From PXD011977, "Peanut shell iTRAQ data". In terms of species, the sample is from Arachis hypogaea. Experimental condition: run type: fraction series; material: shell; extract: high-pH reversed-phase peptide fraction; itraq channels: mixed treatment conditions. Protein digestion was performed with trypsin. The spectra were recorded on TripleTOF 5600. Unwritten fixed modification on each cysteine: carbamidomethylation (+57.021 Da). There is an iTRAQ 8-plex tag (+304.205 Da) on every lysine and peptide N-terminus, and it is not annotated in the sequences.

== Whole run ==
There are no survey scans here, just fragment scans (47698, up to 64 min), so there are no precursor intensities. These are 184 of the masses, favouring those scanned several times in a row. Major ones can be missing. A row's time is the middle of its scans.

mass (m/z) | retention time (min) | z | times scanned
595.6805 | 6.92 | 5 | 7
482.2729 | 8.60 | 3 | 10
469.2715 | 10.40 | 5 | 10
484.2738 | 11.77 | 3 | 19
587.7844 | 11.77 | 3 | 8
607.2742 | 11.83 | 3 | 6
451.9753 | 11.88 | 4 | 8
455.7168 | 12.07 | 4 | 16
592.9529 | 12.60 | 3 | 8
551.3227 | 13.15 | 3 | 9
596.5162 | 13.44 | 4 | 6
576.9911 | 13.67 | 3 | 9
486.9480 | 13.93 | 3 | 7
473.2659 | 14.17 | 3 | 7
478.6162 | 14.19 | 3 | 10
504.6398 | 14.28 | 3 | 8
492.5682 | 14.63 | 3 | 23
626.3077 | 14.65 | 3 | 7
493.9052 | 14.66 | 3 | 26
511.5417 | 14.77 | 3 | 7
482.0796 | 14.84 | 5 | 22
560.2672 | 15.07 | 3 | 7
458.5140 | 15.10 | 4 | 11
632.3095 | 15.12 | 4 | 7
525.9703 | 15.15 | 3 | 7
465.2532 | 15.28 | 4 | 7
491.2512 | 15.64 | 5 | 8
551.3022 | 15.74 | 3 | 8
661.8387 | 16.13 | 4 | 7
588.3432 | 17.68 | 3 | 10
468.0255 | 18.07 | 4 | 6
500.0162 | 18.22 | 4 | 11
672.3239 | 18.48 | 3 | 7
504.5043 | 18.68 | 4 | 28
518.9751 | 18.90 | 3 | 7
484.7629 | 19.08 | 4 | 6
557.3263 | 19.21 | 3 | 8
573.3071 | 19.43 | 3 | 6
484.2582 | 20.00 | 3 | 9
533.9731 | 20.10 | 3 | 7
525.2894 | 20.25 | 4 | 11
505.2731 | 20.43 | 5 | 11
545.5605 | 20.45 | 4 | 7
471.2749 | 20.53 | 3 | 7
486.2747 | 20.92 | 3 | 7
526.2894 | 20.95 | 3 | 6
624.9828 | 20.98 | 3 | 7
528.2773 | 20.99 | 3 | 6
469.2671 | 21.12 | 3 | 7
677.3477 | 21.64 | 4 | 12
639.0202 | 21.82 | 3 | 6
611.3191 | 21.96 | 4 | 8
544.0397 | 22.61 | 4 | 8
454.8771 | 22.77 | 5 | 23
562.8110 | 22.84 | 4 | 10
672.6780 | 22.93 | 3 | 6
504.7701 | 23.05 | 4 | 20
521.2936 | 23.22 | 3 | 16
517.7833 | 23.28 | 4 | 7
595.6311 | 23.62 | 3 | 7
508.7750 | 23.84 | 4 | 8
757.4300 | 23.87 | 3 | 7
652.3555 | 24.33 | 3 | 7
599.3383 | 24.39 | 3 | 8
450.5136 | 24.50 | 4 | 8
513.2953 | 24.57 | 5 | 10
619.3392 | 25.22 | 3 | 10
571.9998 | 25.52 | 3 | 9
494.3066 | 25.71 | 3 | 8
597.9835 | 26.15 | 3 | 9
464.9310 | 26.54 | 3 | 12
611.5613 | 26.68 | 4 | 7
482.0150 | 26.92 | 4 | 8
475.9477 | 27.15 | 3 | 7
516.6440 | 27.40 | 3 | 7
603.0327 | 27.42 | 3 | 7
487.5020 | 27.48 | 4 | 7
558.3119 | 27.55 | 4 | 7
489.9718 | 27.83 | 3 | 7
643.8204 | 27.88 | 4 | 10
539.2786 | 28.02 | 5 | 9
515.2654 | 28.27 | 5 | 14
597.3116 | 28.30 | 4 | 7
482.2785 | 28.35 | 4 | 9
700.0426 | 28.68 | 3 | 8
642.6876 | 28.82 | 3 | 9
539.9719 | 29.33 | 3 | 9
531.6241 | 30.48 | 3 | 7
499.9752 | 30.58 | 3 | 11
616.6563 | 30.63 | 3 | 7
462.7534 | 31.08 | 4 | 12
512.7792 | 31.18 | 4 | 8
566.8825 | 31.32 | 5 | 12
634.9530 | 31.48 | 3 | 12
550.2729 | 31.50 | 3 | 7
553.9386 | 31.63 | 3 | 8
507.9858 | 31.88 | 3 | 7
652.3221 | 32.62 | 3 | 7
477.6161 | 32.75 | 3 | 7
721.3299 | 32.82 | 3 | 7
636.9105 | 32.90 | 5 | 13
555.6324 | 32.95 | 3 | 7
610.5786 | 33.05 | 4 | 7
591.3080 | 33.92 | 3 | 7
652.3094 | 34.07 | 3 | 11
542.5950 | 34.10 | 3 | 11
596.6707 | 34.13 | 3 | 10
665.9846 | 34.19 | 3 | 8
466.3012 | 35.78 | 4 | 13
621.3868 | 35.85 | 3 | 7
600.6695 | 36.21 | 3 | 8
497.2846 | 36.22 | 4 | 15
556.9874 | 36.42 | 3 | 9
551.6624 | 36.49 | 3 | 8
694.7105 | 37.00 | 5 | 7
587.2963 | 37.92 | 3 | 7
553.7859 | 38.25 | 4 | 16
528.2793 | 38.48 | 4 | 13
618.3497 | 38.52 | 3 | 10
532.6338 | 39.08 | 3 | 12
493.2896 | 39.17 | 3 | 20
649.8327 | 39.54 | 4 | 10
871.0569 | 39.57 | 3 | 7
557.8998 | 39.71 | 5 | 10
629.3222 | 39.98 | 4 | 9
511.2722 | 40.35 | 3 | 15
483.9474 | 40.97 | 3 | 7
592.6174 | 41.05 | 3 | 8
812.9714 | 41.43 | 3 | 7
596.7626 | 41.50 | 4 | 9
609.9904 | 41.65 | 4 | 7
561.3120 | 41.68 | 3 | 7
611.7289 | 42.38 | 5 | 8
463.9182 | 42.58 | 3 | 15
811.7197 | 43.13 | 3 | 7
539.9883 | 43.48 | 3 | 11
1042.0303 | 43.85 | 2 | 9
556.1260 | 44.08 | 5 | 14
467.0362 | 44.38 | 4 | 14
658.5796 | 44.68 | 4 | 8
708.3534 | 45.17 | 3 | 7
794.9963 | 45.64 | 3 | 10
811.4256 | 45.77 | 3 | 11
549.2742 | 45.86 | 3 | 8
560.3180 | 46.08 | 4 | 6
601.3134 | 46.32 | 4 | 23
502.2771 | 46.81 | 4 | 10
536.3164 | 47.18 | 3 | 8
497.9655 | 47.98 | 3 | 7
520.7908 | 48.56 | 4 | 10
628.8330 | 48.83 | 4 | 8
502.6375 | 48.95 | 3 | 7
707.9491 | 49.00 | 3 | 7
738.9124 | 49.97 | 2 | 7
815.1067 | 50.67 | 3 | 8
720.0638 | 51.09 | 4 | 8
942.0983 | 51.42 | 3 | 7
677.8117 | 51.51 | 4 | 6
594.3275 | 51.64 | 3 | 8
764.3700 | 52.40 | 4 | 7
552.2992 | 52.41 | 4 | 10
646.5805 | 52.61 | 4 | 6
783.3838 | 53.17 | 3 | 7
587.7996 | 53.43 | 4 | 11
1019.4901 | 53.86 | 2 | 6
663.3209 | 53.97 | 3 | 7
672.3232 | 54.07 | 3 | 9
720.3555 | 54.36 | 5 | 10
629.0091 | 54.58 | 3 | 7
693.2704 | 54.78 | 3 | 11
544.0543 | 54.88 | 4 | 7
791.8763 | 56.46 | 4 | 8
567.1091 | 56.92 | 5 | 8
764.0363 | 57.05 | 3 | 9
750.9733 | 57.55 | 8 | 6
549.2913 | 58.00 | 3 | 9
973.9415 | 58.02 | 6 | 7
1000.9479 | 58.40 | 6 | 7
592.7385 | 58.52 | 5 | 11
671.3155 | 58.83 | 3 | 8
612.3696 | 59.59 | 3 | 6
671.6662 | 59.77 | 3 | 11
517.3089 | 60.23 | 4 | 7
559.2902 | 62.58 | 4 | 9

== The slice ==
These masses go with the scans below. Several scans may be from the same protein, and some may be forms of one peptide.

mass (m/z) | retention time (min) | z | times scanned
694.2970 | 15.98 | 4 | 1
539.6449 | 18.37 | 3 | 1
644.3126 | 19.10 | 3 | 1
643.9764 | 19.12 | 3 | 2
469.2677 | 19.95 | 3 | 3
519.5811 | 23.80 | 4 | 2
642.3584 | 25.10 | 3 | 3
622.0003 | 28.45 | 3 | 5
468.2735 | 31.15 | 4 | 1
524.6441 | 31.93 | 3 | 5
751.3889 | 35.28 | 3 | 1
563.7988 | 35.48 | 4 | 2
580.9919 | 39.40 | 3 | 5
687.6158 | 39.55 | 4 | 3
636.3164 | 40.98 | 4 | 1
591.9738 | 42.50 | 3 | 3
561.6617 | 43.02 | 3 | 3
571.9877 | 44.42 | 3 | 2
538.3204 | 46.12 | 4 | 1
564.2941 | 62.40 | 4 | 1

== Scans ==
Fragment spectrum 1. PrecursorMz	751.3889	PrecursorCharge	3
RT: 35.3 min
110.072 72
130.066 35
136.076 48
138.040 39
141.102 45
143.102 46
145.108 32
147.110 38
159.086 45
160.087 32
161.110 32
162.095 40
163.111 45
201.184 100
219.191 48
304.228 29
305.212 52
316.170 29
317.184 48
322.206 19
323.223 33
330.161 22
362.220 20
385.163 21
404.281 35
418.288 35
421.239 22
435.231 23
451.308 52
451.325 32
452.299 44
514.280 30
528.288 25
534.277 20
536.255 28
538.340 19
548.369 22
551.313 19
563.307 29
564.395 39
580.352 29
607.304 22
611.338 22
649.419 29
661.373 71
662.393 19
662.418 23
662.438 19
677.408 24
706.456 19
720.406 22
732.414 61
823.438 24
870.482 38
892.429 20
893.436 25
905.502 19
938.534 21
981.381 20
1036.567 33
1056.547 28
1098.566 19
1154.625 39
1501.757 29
Shortlist:
* LQDAHWVLMMQGSK: 0.99
Ions assigned:
imm. H	110.07
b3	661.37
b4	732.41
cleaved tag	305.21
b7	1154.63
b1	418.29
y1	451.33
b6^2	528.29
b5^2	435.23
b13-H2O^2	892.43
y4^2	362.22
y2	538.34
y7	1098.57

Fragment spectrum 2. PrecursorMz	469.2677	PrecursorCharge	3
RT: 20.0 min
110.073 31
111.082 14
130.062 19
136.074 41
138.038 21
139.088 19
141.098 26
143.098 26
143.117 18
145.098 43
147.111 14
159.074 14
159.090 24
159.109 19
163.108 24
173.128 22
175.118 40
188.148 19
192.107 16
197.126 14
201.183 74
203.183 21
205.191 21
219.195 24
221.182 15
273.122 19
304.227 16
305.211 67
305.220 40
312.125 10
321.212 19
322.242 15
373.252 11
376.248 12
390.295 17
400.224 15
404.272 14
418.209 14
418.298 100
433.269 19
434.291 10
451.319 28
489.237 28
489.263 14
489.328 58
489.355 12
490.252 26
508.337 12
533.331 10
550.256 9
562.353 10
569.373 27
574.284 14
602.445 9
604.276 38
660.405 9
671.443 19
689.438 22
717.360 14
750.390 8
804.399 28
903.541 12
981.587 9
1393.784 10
Shortlist:
* IALSIDAQDR: 0.99
Ions assigned:
b1	418.30
cleaved tag	305.21
b2	489.33
y1	175.12
y5	604.28
y4	489.24
y7	804.40
b4	689.44
y2-NH3	273.12
b4-H2O	671.44
a1	390.30
y3	418.21
y6	717.36

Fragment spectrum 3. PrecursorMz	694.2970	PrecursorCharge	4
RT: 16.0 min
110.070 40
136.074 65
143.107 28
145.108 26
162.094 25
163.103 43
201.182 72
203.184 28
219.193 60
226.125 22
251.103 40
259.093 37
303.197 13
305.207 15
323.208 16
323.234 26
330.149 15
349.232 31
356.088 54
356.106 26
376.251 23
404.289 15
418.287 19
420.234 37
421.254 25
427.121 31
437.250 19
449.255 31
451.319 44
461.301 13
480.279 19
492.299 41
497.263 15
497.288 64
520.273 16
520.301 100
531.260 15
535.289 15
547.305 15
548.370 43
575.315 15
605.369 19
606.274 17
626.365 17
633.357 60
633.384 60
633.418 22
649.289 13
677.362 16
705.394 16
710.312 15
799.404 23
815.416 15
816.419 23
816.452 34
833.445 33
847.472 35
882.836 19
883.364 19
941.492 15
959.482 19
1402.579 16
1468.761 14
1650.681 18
Shortlist:
* SGALVDYDDDEDDEDYRPPQR: 0.90
Ions assigned:
b3	520.30
imm. Y	136.07
y4	497.29
b4	633.38
a3	492.30
b6	847.47
y6	816.45
b2	449.26
a2	421.25
y6-NH3	799.40
y14^2	882.84
y11-NH3	1402.58
cleaved tag	305.21
y11^2	710.31

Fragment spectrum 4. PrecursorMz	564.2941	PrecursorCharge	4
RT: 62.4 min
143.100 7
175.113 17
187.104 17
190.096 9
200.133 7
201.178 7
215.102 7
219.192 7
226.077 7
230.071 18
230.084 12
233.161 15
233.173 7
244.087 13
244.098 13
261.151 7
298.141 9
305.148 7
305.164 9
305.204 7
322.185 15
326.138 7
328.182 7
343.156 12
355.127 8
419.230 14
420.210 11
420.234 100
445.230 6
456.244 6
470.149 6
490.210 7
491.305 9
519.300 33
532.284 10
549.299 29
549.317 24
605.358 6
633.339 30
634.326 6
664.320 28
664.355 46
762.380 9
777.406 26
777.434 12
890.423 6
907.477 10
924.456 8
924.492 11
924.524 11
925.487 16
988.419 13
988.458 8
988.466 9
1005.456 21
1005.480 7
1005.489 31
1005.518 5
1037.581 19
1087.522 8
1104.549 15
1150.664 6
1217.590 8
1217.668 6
Shortlist:
* DVNEQDVLLFIDNIFR: 0.99
Ions assigned:
b1	420.23
y5	664.36
b2	519.30
b3	633.34
y4	549.32
y8	1037.58
y1	175.11
internal DV-CO	187.10
b7	1104.55
y2	322.19
internal VNE	343.16
y6	777.43
y7	924.49
y4-NH3	532.28
y7-NH3	907.48
y2-NH3	305.16
a2	491.31
b4	762.38
b6-NH3	988.46
b7-NH3	1087.52
internal DV	215.10
internal DVL	328.18
b6	1005.48
y9	1150.66
a3	605.36
b5	890.42
b8	1217.67
internal QDVL	456.24

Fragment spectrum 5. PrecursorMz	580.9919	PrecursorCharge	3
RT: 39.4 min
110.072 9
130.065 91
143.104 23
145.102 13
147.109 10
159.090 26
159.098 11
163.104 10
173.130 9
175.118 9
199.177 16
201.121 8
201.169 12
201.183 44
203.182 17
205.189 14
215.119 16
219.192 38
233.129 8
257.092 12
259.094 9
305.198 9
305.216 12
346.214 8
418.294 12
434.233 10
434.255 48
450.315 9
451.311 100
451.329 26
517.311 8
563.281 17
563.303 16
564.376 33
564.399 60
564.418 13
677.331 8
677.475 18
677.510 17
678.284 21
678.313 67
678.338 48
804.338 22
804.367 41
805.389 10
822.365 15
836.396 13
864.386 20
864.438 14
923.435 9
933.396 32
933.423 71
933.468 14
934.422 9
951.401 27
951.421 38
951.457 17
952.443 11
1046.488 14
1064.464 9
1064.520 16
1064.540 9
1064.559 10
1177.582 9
Shortlist:
* EEDWSLLLK: 0.99
Ions assigned:
y1	451.31
b5-H2O	933.42
b3	678.31
y2	564.40
b1	434.26
b5	951.42
imm. W	159.09
b4	864.39
y3	677.48
b2	563.30
b6	1064.52
b6-H2O	1046.49
a4	836.40
b5-H2O 13C	934.42
a5	923.44
b7	1177.58

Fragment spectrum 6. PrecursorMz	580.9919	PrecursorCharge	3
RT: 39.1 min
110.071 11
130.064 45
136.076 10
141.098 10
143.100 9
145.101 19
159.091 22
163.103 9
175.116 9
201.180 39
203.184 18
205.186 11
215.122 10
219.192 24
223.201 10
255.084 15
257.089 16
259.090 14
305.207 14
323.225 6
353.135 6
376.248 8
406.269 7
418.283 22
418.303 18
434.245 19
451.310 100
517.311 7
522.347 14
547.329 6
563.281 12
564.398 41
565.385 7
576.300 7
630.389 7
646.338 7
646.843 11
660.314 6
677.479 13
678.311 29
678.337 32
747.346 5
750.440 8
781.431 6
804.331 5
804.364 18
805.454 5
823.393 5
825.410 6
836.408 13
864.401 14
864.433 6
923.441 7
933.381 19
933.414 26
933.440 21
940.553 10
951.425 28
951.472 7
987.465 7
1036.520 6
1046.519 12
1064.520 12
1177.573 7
Same precursor as scan 5 and at about the same time. Shared peaks include scan 5's b1, b4, b5, b6, b7, y1, y2 and y3.
Shortlist:
* EEDWSLLLK: 0.99
Ions assigned:
y1	451.31
y2	564.40
b3	678.34
b5	951.43
b5-H2O	933.41
imm. W	159.09
b1	434.25
b4	864.40
cleaved tag	305.21
a4	836.41
y3	677.48
b2	563.28
b6	1064.52
b6-H2O	1046.52
a1	406.27
b7	1177.57
a5	923.44
b3-H2O	660.31
a6	1036.52

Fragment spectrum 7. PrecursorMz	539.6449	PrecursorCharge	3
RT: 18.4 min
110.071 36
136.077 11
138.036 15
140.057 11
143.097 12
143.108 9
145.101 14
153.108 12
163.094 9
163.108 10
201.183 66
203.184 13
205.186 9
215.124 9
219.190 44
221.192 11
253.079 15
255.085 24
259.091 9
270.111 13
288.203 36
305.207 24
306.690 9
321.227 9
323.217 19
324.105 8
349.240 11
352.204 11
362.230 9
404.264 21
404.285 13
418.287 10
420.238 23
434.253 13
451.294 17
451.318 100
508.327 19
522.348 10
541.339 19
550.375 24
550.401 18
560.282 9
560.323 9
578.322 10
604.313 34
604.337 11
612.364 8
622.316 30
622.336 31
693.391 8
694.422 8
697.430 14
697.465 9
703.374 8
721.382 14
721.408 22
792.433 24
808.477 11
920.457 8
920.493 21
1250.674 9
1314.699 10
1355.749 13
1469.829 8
Shortlist:
* DTTVAQFVK: 0.99
Ions assigned:
y1	451.32
b3-H2O	604.31
b3	622.34
cleaved tag	305.21
b5	792.43
y2	550.38
b1	420.24
b4	721.41
b6	920.49
y3^2	349.24
y4-NH3	808.48
y3	697.47
b4-H2O	703.37

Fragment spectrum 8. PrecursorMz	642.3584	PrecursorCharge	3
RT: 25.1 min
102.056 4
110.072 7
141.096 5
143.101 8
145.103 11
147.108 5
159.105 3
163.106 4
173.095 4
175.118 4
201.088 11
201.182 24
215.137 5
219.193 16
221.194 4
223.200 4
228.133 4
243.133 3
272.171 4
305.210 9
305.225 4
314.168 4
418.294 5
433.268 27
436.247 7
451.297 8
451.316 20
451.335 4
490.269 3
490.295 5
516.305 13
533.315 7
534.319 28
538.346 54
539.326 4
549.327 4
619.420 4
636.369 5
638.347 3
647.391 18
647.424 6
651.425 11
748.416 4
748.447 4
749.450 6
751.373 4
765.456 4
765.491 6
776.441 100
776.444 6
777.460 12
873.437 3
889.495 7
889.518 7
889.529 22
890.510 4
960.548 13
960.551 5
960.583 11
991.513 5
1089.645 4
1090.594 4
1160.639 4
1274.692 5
Shortlist:
* QTLEIAEANLSK: 0.99
Ions assigned:
y2	538.35
b2	534.32
b1	433.27
b5	889.53
y1	451.32
b3	647.39
b2-H2O	516.31
y3	651.43
cleaved tag	305.21
y4	765.49
b4	776.44
precursor-H2O^3	636.37
b9	1274.69
b6	960.55
imm. E	102.06
b8	1160.64
a3	619.42
y4-NH3	748.45
internal EIA	314.17

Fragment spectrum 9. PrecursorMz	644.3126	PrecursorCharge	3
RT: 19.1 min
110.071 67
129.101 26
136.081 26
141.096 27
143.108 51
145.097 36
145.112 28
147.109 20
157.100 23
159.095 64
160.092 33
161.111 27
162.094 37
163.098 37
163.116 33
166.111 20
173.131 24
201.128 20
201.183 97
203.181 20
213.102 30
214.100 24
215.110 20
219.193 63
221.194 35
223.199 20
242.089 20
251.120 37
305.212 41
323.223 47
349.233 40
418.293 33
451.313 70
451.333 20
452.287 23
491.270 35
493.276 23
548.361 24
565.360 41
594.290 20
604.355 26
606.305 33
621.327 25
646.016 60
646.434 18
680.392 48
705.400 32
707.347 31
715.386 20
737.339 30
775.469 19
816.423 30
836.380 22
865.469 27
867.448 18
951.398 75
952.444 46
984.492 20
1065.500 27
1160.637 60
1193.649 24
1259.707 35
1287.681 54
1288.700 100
Shortlist:
* ADSEEDIWDNK as its M+1 isotope: 0.90
Ions assigned:
b6	951.40
y1	451.31
y3	680.39
cleaved tag	305.21
y2	565.36
b2	491.27
b4	707.35
b5	836.38

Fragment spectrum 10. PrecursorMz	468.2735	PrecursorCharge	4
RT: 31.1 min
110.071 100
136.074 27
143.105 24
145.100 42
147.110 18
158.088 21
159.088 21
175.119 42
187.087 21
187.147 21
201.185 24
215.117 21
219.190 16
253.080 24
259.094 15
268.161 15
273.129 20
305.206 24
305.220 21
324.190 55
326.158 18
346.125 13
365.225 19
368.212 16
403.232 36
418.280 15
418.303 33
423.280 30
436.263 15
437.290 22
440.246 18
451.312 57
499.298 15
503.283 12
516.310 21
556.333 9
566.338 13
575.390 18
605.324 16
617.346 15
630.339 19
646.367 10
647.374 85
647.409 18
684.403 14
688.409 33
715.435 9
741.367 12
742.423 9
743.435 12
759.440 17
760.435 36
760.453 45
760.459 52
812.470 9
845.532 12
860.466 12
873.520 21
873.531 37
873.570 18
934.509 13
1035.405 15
Shortlist:
* RADLIHTAATILDR: 0.99
Ions assigned:
imm. H	110.07
b3	647.37
b3^2	324.19
b4	760.46
y1	175.12
b5	873.53
y3	403.23
y6	688.41
b5^2	437.29
y4	516.31
y1-NH3	158.09
y2-NH3	273.13
b3-NH3	630.34
y7	759.44
y5	617.35
y4-NH3	499.30
b4-NH3	743.44
y8	860.47
b7^2	556.33
b4-H2O	742.42

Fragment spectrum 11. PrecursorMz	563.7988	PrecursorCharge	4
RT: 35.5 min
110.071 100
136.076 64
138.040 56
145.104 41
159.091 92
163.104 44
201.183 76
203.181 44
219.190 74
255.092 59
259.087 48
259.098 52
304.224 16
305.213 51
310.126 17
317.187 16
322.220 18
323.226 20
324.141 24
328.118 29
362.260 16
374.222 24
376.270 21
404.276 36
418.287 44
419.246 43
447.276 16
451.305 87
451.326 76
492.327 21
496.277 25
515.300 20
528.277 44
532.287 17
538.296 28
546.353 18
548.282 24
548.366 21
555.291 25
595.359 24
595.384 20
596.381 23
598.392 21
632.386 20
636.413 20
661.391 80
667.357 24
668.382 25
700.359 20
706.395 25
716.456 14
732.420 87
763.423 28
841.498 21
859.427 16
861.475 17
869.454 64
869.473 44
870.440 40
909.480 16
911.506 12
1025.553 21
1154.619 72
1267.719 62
The same neutral mass as scan 1, in a different charge state and at about the same time. The peaks in common include scan 1's b1, b4, b6^2, b7 and y1.
Shortlist:
* LQDAHWVLMMQGSK: 0.99
Ions assigned:
imm. H	110.07
imm. W	159.09
b4	732.42
b3	661.39
y1	451.33
b7	1154.62
b8	1267.72
cleaved tag	305.21
b6^2	528.28
b1	418.29
b5	869.47
y4-NH3	706.40
y3	595.38
b2	546.35
y13-NH3^2	909.48

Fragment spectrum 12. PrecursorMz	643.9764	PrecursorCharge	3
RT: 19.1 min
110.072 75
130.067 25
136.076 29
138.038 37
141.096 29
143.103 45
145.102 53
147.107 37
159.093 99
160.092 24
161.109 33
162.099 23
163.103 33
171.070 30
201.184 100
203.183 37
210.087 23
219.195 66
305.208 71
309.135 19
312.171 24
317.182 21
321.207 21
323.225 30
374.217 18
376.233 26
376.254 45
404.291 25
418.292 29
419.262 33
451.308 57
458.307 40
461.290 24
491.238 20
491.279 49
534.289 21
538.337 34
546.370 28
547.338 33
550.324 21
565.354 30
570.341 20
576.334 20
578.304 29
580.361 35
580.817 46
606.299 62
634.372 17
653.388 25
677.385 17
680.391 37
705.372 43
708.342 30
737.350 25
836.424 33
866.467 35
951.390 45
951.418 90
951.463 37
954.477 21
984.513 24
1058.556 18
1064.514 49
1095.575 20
Shortlist:
* ADSEEDIWDNK: 0.99
Ions assigned:
imm. W	159.09
b6	951.42
cleaved tag	305.21
y1	451.31
b2	491.28
b7	1064.51
b1	376.25
y3	680.39
y4	866.47
b5	836.42
y2	565.35
b3	578.30
a3	550.32

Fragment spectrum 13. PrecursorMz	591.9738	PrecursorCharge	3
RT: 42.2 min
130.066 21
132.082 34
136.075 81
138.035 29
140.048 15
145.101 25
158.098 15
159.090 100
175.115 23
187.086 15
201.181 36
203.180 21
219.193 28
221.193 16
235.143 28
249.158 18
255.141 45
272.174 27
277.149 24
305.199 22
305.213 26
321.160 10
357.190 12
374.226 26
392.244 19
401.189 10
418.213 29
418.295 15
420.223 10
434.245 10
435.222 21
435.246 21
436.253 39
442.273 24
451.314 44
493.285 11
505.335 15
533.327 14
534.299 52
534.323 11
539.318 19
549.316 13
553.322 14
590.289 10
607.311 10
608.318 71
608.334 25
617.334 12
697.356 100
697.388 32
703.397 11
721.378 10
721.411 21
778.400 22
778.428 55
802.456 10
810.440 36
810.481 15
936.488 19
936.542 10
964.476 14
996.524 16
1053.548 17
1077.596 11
Shortlist:
* STDLGWLYVYPR: 0.99
Ions assigned:
imm. W	159.09
y5	697.36
imm. Y	136.08
b3	608.32
b5	778.43
y4	534.30
y2-NH3	255.14
y6	810.44
y3-NH3	418.21
y2	272.17
cleaved tag	305.21
internal LY	277.15
y1	175.12
b4	721.41
y3	435.25
b1	392.24
internal LY-CO	249.16
y8	1053.55
y7	996.52
y1-NH3	158.10
b6	964.48
internal LGW	357.19
b4-H2O	703.40
b2	493.29
b7	1077.60
b3-H2O	590.29

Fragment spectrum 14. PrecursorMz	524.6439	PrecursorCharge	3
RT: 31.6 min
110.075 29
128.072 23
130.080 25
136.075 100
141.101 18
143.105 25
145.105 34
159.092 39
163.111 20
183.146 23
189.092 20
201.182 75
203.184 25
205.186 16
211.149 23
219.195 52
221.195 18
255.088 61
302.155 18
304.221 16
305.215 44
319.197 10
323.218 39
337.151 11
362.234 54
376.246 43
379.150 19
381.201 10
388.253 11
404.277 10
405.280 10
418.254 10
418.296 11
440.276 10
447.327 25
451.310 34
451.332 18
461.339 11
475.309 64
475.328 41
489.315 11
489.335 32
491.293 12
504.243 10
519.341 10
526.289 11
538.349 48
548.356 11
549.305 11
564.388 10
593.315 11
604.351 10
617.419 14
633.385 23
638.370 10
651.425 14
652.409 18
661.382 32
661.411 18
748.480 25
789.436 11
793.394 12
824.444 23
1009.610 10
Shortlist:
* GLWYPLSK: 0.99
Ions assigned:
imm. Y	136.08
b2	475.31
b1	362.23
y2	538.35
imm. W	159.09
y1	451.31
a2	447.33
y4	748.48
a3	633.39
b4	824.44
b3	661.41
y3	651.43
y6^2	549.31

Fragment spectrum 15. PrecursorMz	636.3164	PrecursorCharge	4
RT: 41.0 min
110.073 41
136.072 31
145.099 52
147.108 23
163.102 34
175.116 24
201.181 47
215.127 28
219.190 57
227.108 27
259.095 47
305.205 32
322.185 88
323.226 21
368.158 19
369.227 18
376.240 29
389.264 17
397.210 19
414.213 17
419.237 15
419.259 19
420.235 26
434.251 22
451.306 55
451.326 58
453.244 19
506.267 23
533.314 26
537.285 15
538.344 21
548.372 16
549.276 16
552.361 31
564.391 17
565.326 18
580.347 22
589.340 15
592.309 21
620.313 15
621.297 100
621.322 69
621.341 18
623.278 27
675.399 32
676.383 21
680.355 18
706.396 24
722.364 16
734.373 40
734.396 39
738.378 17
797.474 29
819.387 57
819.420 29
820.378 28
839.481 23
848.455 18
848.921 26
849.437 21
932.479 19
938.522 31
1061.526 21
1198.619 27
Shortlist:
* NSDILPEGLTHELPVADDFR: 0.99
Ions assigned:
y2	322.19
b3	621.32
y7	819.39
imm. H	110.07
b4	734.40
y7 13C	820.38
y5	623.28
y10	1198.62
y1	175.12
a4	706.40
y9	1061.53
y8	932.48
b1	419.26
internal THE	368.16
internal LPEG	397.21
y6	722.36

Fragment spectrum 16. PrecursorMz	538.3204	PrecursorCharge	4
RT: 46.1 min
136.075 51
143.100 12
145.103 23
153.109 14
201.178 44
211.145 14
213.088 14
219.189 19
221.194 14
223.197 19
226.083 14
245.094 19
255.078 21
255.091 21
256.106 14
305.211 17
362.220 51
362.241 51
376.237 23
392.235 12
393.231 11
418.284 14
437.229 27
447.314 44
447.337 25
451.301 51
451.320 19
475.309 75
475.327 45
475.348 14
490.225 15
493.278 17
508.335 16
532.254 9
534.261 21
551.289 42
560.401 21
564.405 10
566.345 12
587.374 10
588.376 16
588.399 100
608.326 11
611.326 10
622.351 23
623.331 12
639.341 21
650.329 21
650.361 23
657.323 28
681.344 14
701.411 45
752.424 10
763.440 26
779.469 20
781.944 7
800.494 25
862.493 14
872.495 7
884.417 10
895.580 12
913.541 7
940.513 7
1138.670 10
Shortlist:
* GLLPPLENVIVYSK: 0.99
Ions assigned:
b3	588.40
imm. Y	136.08
b1	362.24
y3	701.41
b2	475.33
a2	447.31
y4	800.49
a3	560.40
y1	451.32
cleaved tag	305.21
y4-NH3^2	392.24
b6	895.58
b8	1138.67
y11^2	781.94
y5	913.54

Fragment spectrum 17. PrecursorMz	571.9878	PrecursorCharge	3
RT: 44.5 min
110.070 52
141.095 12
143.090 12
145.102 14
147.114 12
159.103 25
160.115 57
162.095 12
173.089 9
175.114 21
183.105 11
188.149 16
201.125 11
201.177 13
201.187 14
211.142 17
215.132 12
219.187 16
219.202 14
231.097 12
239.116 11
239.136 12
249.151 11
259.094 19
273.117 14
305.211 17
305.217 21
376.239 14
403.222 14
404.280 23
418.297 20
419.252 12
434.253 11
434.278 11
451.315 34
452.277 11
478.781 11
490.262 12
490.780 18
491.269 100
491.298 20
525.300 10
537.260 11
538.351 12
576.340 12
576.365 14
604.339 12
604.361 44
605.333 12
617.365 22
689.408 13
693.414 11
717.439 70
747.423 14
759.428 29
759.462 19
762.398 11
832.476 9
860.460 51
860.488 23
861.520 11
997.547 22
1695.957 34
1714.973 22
Compared with scan 10, the neutral mass is about 156.12 Da lighter. Recurring here: scan 10's y1, y3 and y7.
Shortlist:
* ADLIHTAATILDR: 0.99
Ions assigned:
b2	491.27
b4	717.44
imm. H	110.07
b3	604.36
y7	759.43
y8	860.49
y5	617.37
y9	997.55
y1	175.11
y9-NH3^2	490.78
cleaved tag	305.21
b1	376.24
y2-NH3	273.12
a3	576.37
y3	403.22
y9-H2O^2	490.26

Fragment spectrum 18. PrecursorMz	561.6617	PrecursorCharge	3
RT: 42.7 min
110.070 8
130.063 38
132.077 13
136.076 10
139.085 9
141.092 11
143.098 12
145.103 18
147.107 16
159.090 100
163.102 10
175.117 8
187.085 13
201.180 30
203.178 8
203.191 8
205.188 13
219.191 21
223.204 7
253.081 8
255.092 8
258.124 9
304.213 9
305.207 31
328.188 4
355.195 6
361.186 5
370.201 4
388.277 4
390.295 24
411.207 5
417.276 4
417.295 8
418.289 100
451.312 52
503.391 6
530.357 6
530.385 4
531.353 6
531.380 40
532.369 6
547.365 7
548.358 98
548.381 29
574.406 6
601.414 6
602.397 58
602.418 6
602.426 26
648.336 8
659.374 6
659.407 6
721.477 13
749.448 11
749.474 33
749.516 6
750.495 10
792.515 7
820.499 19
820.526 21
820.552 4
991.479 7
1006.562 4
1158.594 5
Shortlist:
* IIAFAWEPK: 0.99
Ions assigned:
imm. W	159.09
b1	418.29
y1	451.31
b2	531.38
b4	749.47
cleaved tag	305.21
y2	548.38
a1	390.30
b5	820.53
a4	721.48
a5	792.52
y2-NH3	531.35
b3	602.42
y3-H2O	659.41
a2	503.39
y2-H2O	530.36
a3	574.41
b6	1006.56

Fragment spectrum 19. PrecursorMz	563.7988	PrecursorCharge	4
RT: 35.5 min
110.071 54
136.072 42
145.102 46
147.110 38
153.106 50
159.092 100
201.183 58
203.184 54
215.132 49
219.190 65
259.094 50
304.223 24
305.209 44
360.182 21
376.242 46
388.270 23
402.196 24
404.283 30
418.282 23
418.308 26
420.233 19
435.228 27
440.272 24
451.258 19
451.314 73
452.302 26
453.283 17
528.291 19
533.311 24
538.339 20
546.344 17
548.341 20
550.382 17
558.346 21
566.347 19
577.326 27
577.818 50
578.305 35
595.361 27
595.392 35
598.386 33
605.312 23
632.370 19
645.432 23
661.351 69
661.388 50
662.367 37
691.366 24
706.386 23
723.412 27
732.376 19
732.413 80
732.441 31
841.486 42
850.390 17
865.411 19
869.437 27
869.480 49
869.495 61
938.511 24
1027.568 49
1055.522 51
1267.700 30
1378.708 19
The same precursor as scan 11 and at about the same time. The peaks in common include scan 11's b2, b3, b4, b5, b8 and y1.
Shortlist:
* LQDAHWVLMMQGSK: 0.99
Ions assigned:
imm. W	159.09
b4	732.41
y1	451.31
imm. H	110.07
b6	1055.52
b3	661.39
b7^2	577.82
b5	869.48
cleaved tag	305.21
a5	841.49
b8	1267.70
y4	723.41
b5^2	435.23
y3	595.36
b1	418.31
b9-NH3^2	691.37
y4-NH3	706.39
y2	538.34
b6^2	528.29
b2	546.34

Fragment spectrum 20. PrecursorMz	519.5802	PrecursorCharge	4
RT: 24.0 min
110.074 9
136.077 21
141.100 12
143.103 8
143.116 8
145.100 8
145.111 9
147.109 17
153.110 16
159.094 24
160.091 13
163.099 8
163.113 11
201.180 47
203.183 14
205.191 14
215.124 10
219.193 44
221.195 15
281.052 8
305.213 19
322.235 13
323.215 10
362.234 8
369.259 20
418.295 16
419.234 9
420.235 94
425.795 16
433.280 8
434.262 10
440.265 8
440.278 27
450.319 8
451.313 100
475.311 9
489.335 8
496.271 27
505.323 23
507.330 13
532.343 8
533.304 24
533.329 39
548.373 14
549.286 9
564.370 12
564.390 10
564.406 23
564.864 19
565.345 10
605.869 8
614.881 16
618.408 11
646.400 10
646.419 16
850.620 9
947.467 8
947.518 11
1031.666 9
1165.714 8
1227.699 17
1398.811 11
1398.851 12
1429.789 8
Shortlist:
* KIYSQIGLIK: 0.99
Ions assigned:
y1	451.31
y2	564.41
imm. Y	136.08
b1^2	369.26
cleaved tag	305.21
b5^2	614.88
b2^2	425.80
b3^2	507.33
b7	1398.85
b2	850.62
b5-H2O^2	605.87

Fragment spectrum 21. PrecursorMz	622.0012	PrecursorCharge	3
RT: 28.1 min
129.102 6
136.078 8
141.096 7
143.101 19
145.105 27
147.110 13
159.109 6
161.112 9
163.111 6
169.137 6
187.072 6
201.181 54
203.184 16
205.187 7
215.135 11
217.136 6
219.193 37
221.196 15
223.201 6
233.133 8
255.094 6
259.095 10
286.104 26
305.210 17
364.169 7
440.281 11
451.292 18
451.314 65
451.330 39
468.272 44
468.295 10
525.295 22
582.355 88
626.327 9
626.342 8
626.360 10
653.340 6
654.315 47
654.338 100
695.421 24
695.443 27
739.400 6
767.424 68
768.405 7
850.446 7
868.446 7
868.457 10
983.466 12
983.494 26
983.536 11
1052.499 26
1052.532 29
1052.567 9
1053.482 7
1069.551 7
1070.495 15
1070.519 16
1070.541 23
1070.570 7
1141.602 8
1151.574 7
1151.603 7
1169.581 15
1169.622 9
Shortlist:
* YGEITDSVIMK: 0.99
Ions assigned:
b3	654.34
y2	582.36
b4	767.42
y1	451.31
b1	468.27
b7-H2O	1052.53
y3	695.44
b6	983.49
b7	1070.54
b2	525.30
cleaved tag	305.21
b8	1169.58
a1	440.28
internal IT	215.14
b5	868.46
a3	626.34
a8	1141.60
imm. Y	136.08
b8-H2O	1151.57
b5-H2O	850.45
internal GE	187.07

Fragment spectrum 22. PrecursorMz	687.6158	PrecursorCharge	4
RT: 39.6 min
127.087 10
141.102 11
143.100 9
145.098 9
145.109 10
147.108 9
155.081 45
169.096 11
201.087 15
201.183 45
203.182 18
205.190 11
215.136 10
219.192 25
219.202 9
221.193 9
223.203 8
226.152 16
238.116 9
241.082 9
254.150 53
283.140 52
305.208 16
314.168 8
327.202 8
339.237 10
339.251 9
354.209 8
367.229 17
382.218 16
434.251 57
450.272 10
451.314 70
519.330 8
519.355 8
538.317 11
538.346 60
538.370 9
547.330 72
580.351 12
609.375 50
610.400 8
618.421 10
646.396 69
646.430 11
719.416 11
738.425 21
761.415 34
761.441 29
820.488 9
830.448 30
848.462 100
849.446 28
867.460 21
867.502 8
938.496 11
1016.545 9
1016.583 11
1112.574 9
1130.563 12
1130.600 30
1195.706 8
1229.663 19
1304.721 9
Shortlist: not identified

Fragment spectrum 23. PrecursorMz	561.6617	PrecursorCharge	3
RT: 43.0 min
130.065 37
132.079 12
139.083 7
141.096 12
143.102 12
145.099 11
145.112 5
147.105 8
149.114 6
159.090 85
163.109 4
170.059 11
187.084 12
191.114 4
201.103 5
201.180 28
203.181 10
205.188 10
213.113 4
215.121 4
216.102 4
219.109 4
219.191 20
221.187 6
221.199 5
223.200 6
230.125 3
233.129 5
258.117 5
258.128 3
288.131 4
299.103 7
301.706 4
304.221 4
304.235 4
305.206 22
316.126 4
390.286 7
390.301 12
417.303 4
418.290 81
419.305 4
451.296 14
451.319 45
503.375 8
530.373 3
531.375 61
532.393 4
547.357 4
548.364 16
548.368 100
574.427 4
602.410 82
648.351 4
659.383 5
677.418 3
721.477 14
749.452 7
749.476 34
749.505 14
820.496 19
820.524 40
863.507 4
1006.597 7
The same precursor as scan 18 and at about the same time. The peaks in common include scan 18's b1, b2, b3, b4, b5, y1 and y2.
Shortlist:
* IIAFAWEPK: 0.99
Ions assigned:
y2	548.37
imm. W	159.09
b3	602.41
b1	418.29
b2	531.38
y1	451.32
b5	820.52
b4	749.48
cleaved tag	305.21
a4	721.48
a1	390.30
a2	503.38
b6	1006.60
y3-H2O	659.38
internal AW	258.12
internal WE-CO	288.13
internal WE	316.13
a3	574.43
y4	863.51
internal AF-CO	191.11
internal AF	219.11
y3	677.42
internal AW-CO	230.13

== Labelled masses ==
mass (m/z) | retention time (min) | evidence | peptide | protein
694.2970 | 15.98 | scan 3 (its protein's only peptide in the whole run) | SGALVDYDDDEDDEDYRPPQR | Uncharacterized protein (A0A444WPW3) (rests on one peptide)
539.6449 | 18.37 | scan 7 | DTTVAQFVK | RRM domain-containing protein (A0A444YZC7)
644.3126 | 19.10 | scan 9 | ADSEEDIWDNK as its M+1 isotope | Protein TRIGALACTOSYLDIACYLGLYCEROL 4 (A0A444XHJ4)
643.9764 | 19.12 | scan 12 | ADSEEDIWDNK | Protein TRIGALACTOSYLDIACYLGLYCEROL 4 (A0A444XHJ4)
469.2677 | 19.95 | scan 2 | IALSIDAQDR | T-complex protein 1 subunit gamma (A0A444YY87)
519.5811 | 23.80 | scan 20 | KIYSQIGLIK | Eukaryotic translation initiation factor 3 subunit B (A0A444X619)
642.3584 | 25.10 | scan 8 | QTLEIAEANLSK | ATP synthase subunit beta, plastid (A0A445AGZ1)
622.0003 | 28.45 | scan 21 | YGEITDSVIMK | RRM domain-containing protein (A0A444YZC7)
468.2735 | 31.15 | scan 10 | RADLIHTAATILDR | RNA helicase (A0A445E8L3)
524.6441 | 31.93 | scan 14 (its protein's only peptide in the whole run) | GLWYPLSK | NAD-dependent epimerase/dehydratase domain-containing protein (A0A444YB57) (rests on one peptide)
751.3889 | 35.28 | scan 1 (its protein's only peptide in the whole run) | LQDAHWVLMMQGSK | Zinc protease PQQL-like (A0A445A054) (rests on one peptide)
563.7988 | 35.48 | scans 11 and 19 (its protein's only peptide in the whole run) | LQDAHWVLMMQGSK | Zinc protease PQQL-like (A0A445A054) (rests on one peptide)
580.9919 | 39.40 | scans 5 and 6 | EEDWSLLLK | T-complex protein 1 subunit gamma (A0A444YY87)
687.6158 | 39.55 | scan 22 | unassigned | -
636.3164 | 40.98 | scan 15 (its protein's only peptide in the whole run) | NSDILPEGLTHELPVADDFR | Ubiquitin-like modifier-activating enzyme 5 (A0A444XBY6) (rests on one peptide)
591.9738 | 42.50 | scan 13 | STDLGWLYVYPR | Beta-glucosidase (A0A444Y206)
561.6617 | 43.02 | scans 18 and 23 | IIAFAWEPK | Eukaryotic translation initiation factor 3 subunit B (A0A444X619)
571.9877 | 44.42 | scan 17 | ADLIHTAATILDR | RNA helicase (A0A445E8L3)
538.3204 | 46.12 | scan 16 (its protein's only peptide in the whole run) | GLLPPLENVIVYSK | Isochorismatase-like domain-containing protein (A0A444ZVX6) (rests on one peptide)
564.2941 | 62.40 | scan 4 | DVNEQDVLLFIDNIFR | ATP synthase subunit beta, plastid (A0A445AGZ1)

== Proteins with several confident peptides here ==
- Scans 2, 5 and 6: 2 peptides of T-complex protein 1 subunit gamma (Ahy_B05g074222, A0A444YY87). These scans cover residues 138-147 and 261-269 of its 557 residues.
- Scans 4 and 8: 2 peptides of ATP synthase subunit beta, plastid (Ahy_B02g059665, A0A445AGZ1). These scans cover residues 256-271 and 577-588 of its 617 residues.
- Scans 7 and 21: 2 peptides of RRM domain-containing protein (Ahy_B05g074493, A0A444YZC7). These scans cover residues 2284-2292 and 2297-2307 of its 2781 residues.
- Scans 10 and 17: 2 peptides of RNA helicase (Ahy_A02g005841, A0A445E8L3). These scans cover residues 987-1000 of its 2252 residues.
- Scans 18, 20 and 23: 2 peptides of Eukaryotic translation initiation factor 3 subunit B (Ahy_B10g104643, A0A444X619). These scans cover residues 84-93 and 467-475 of its 717 residues.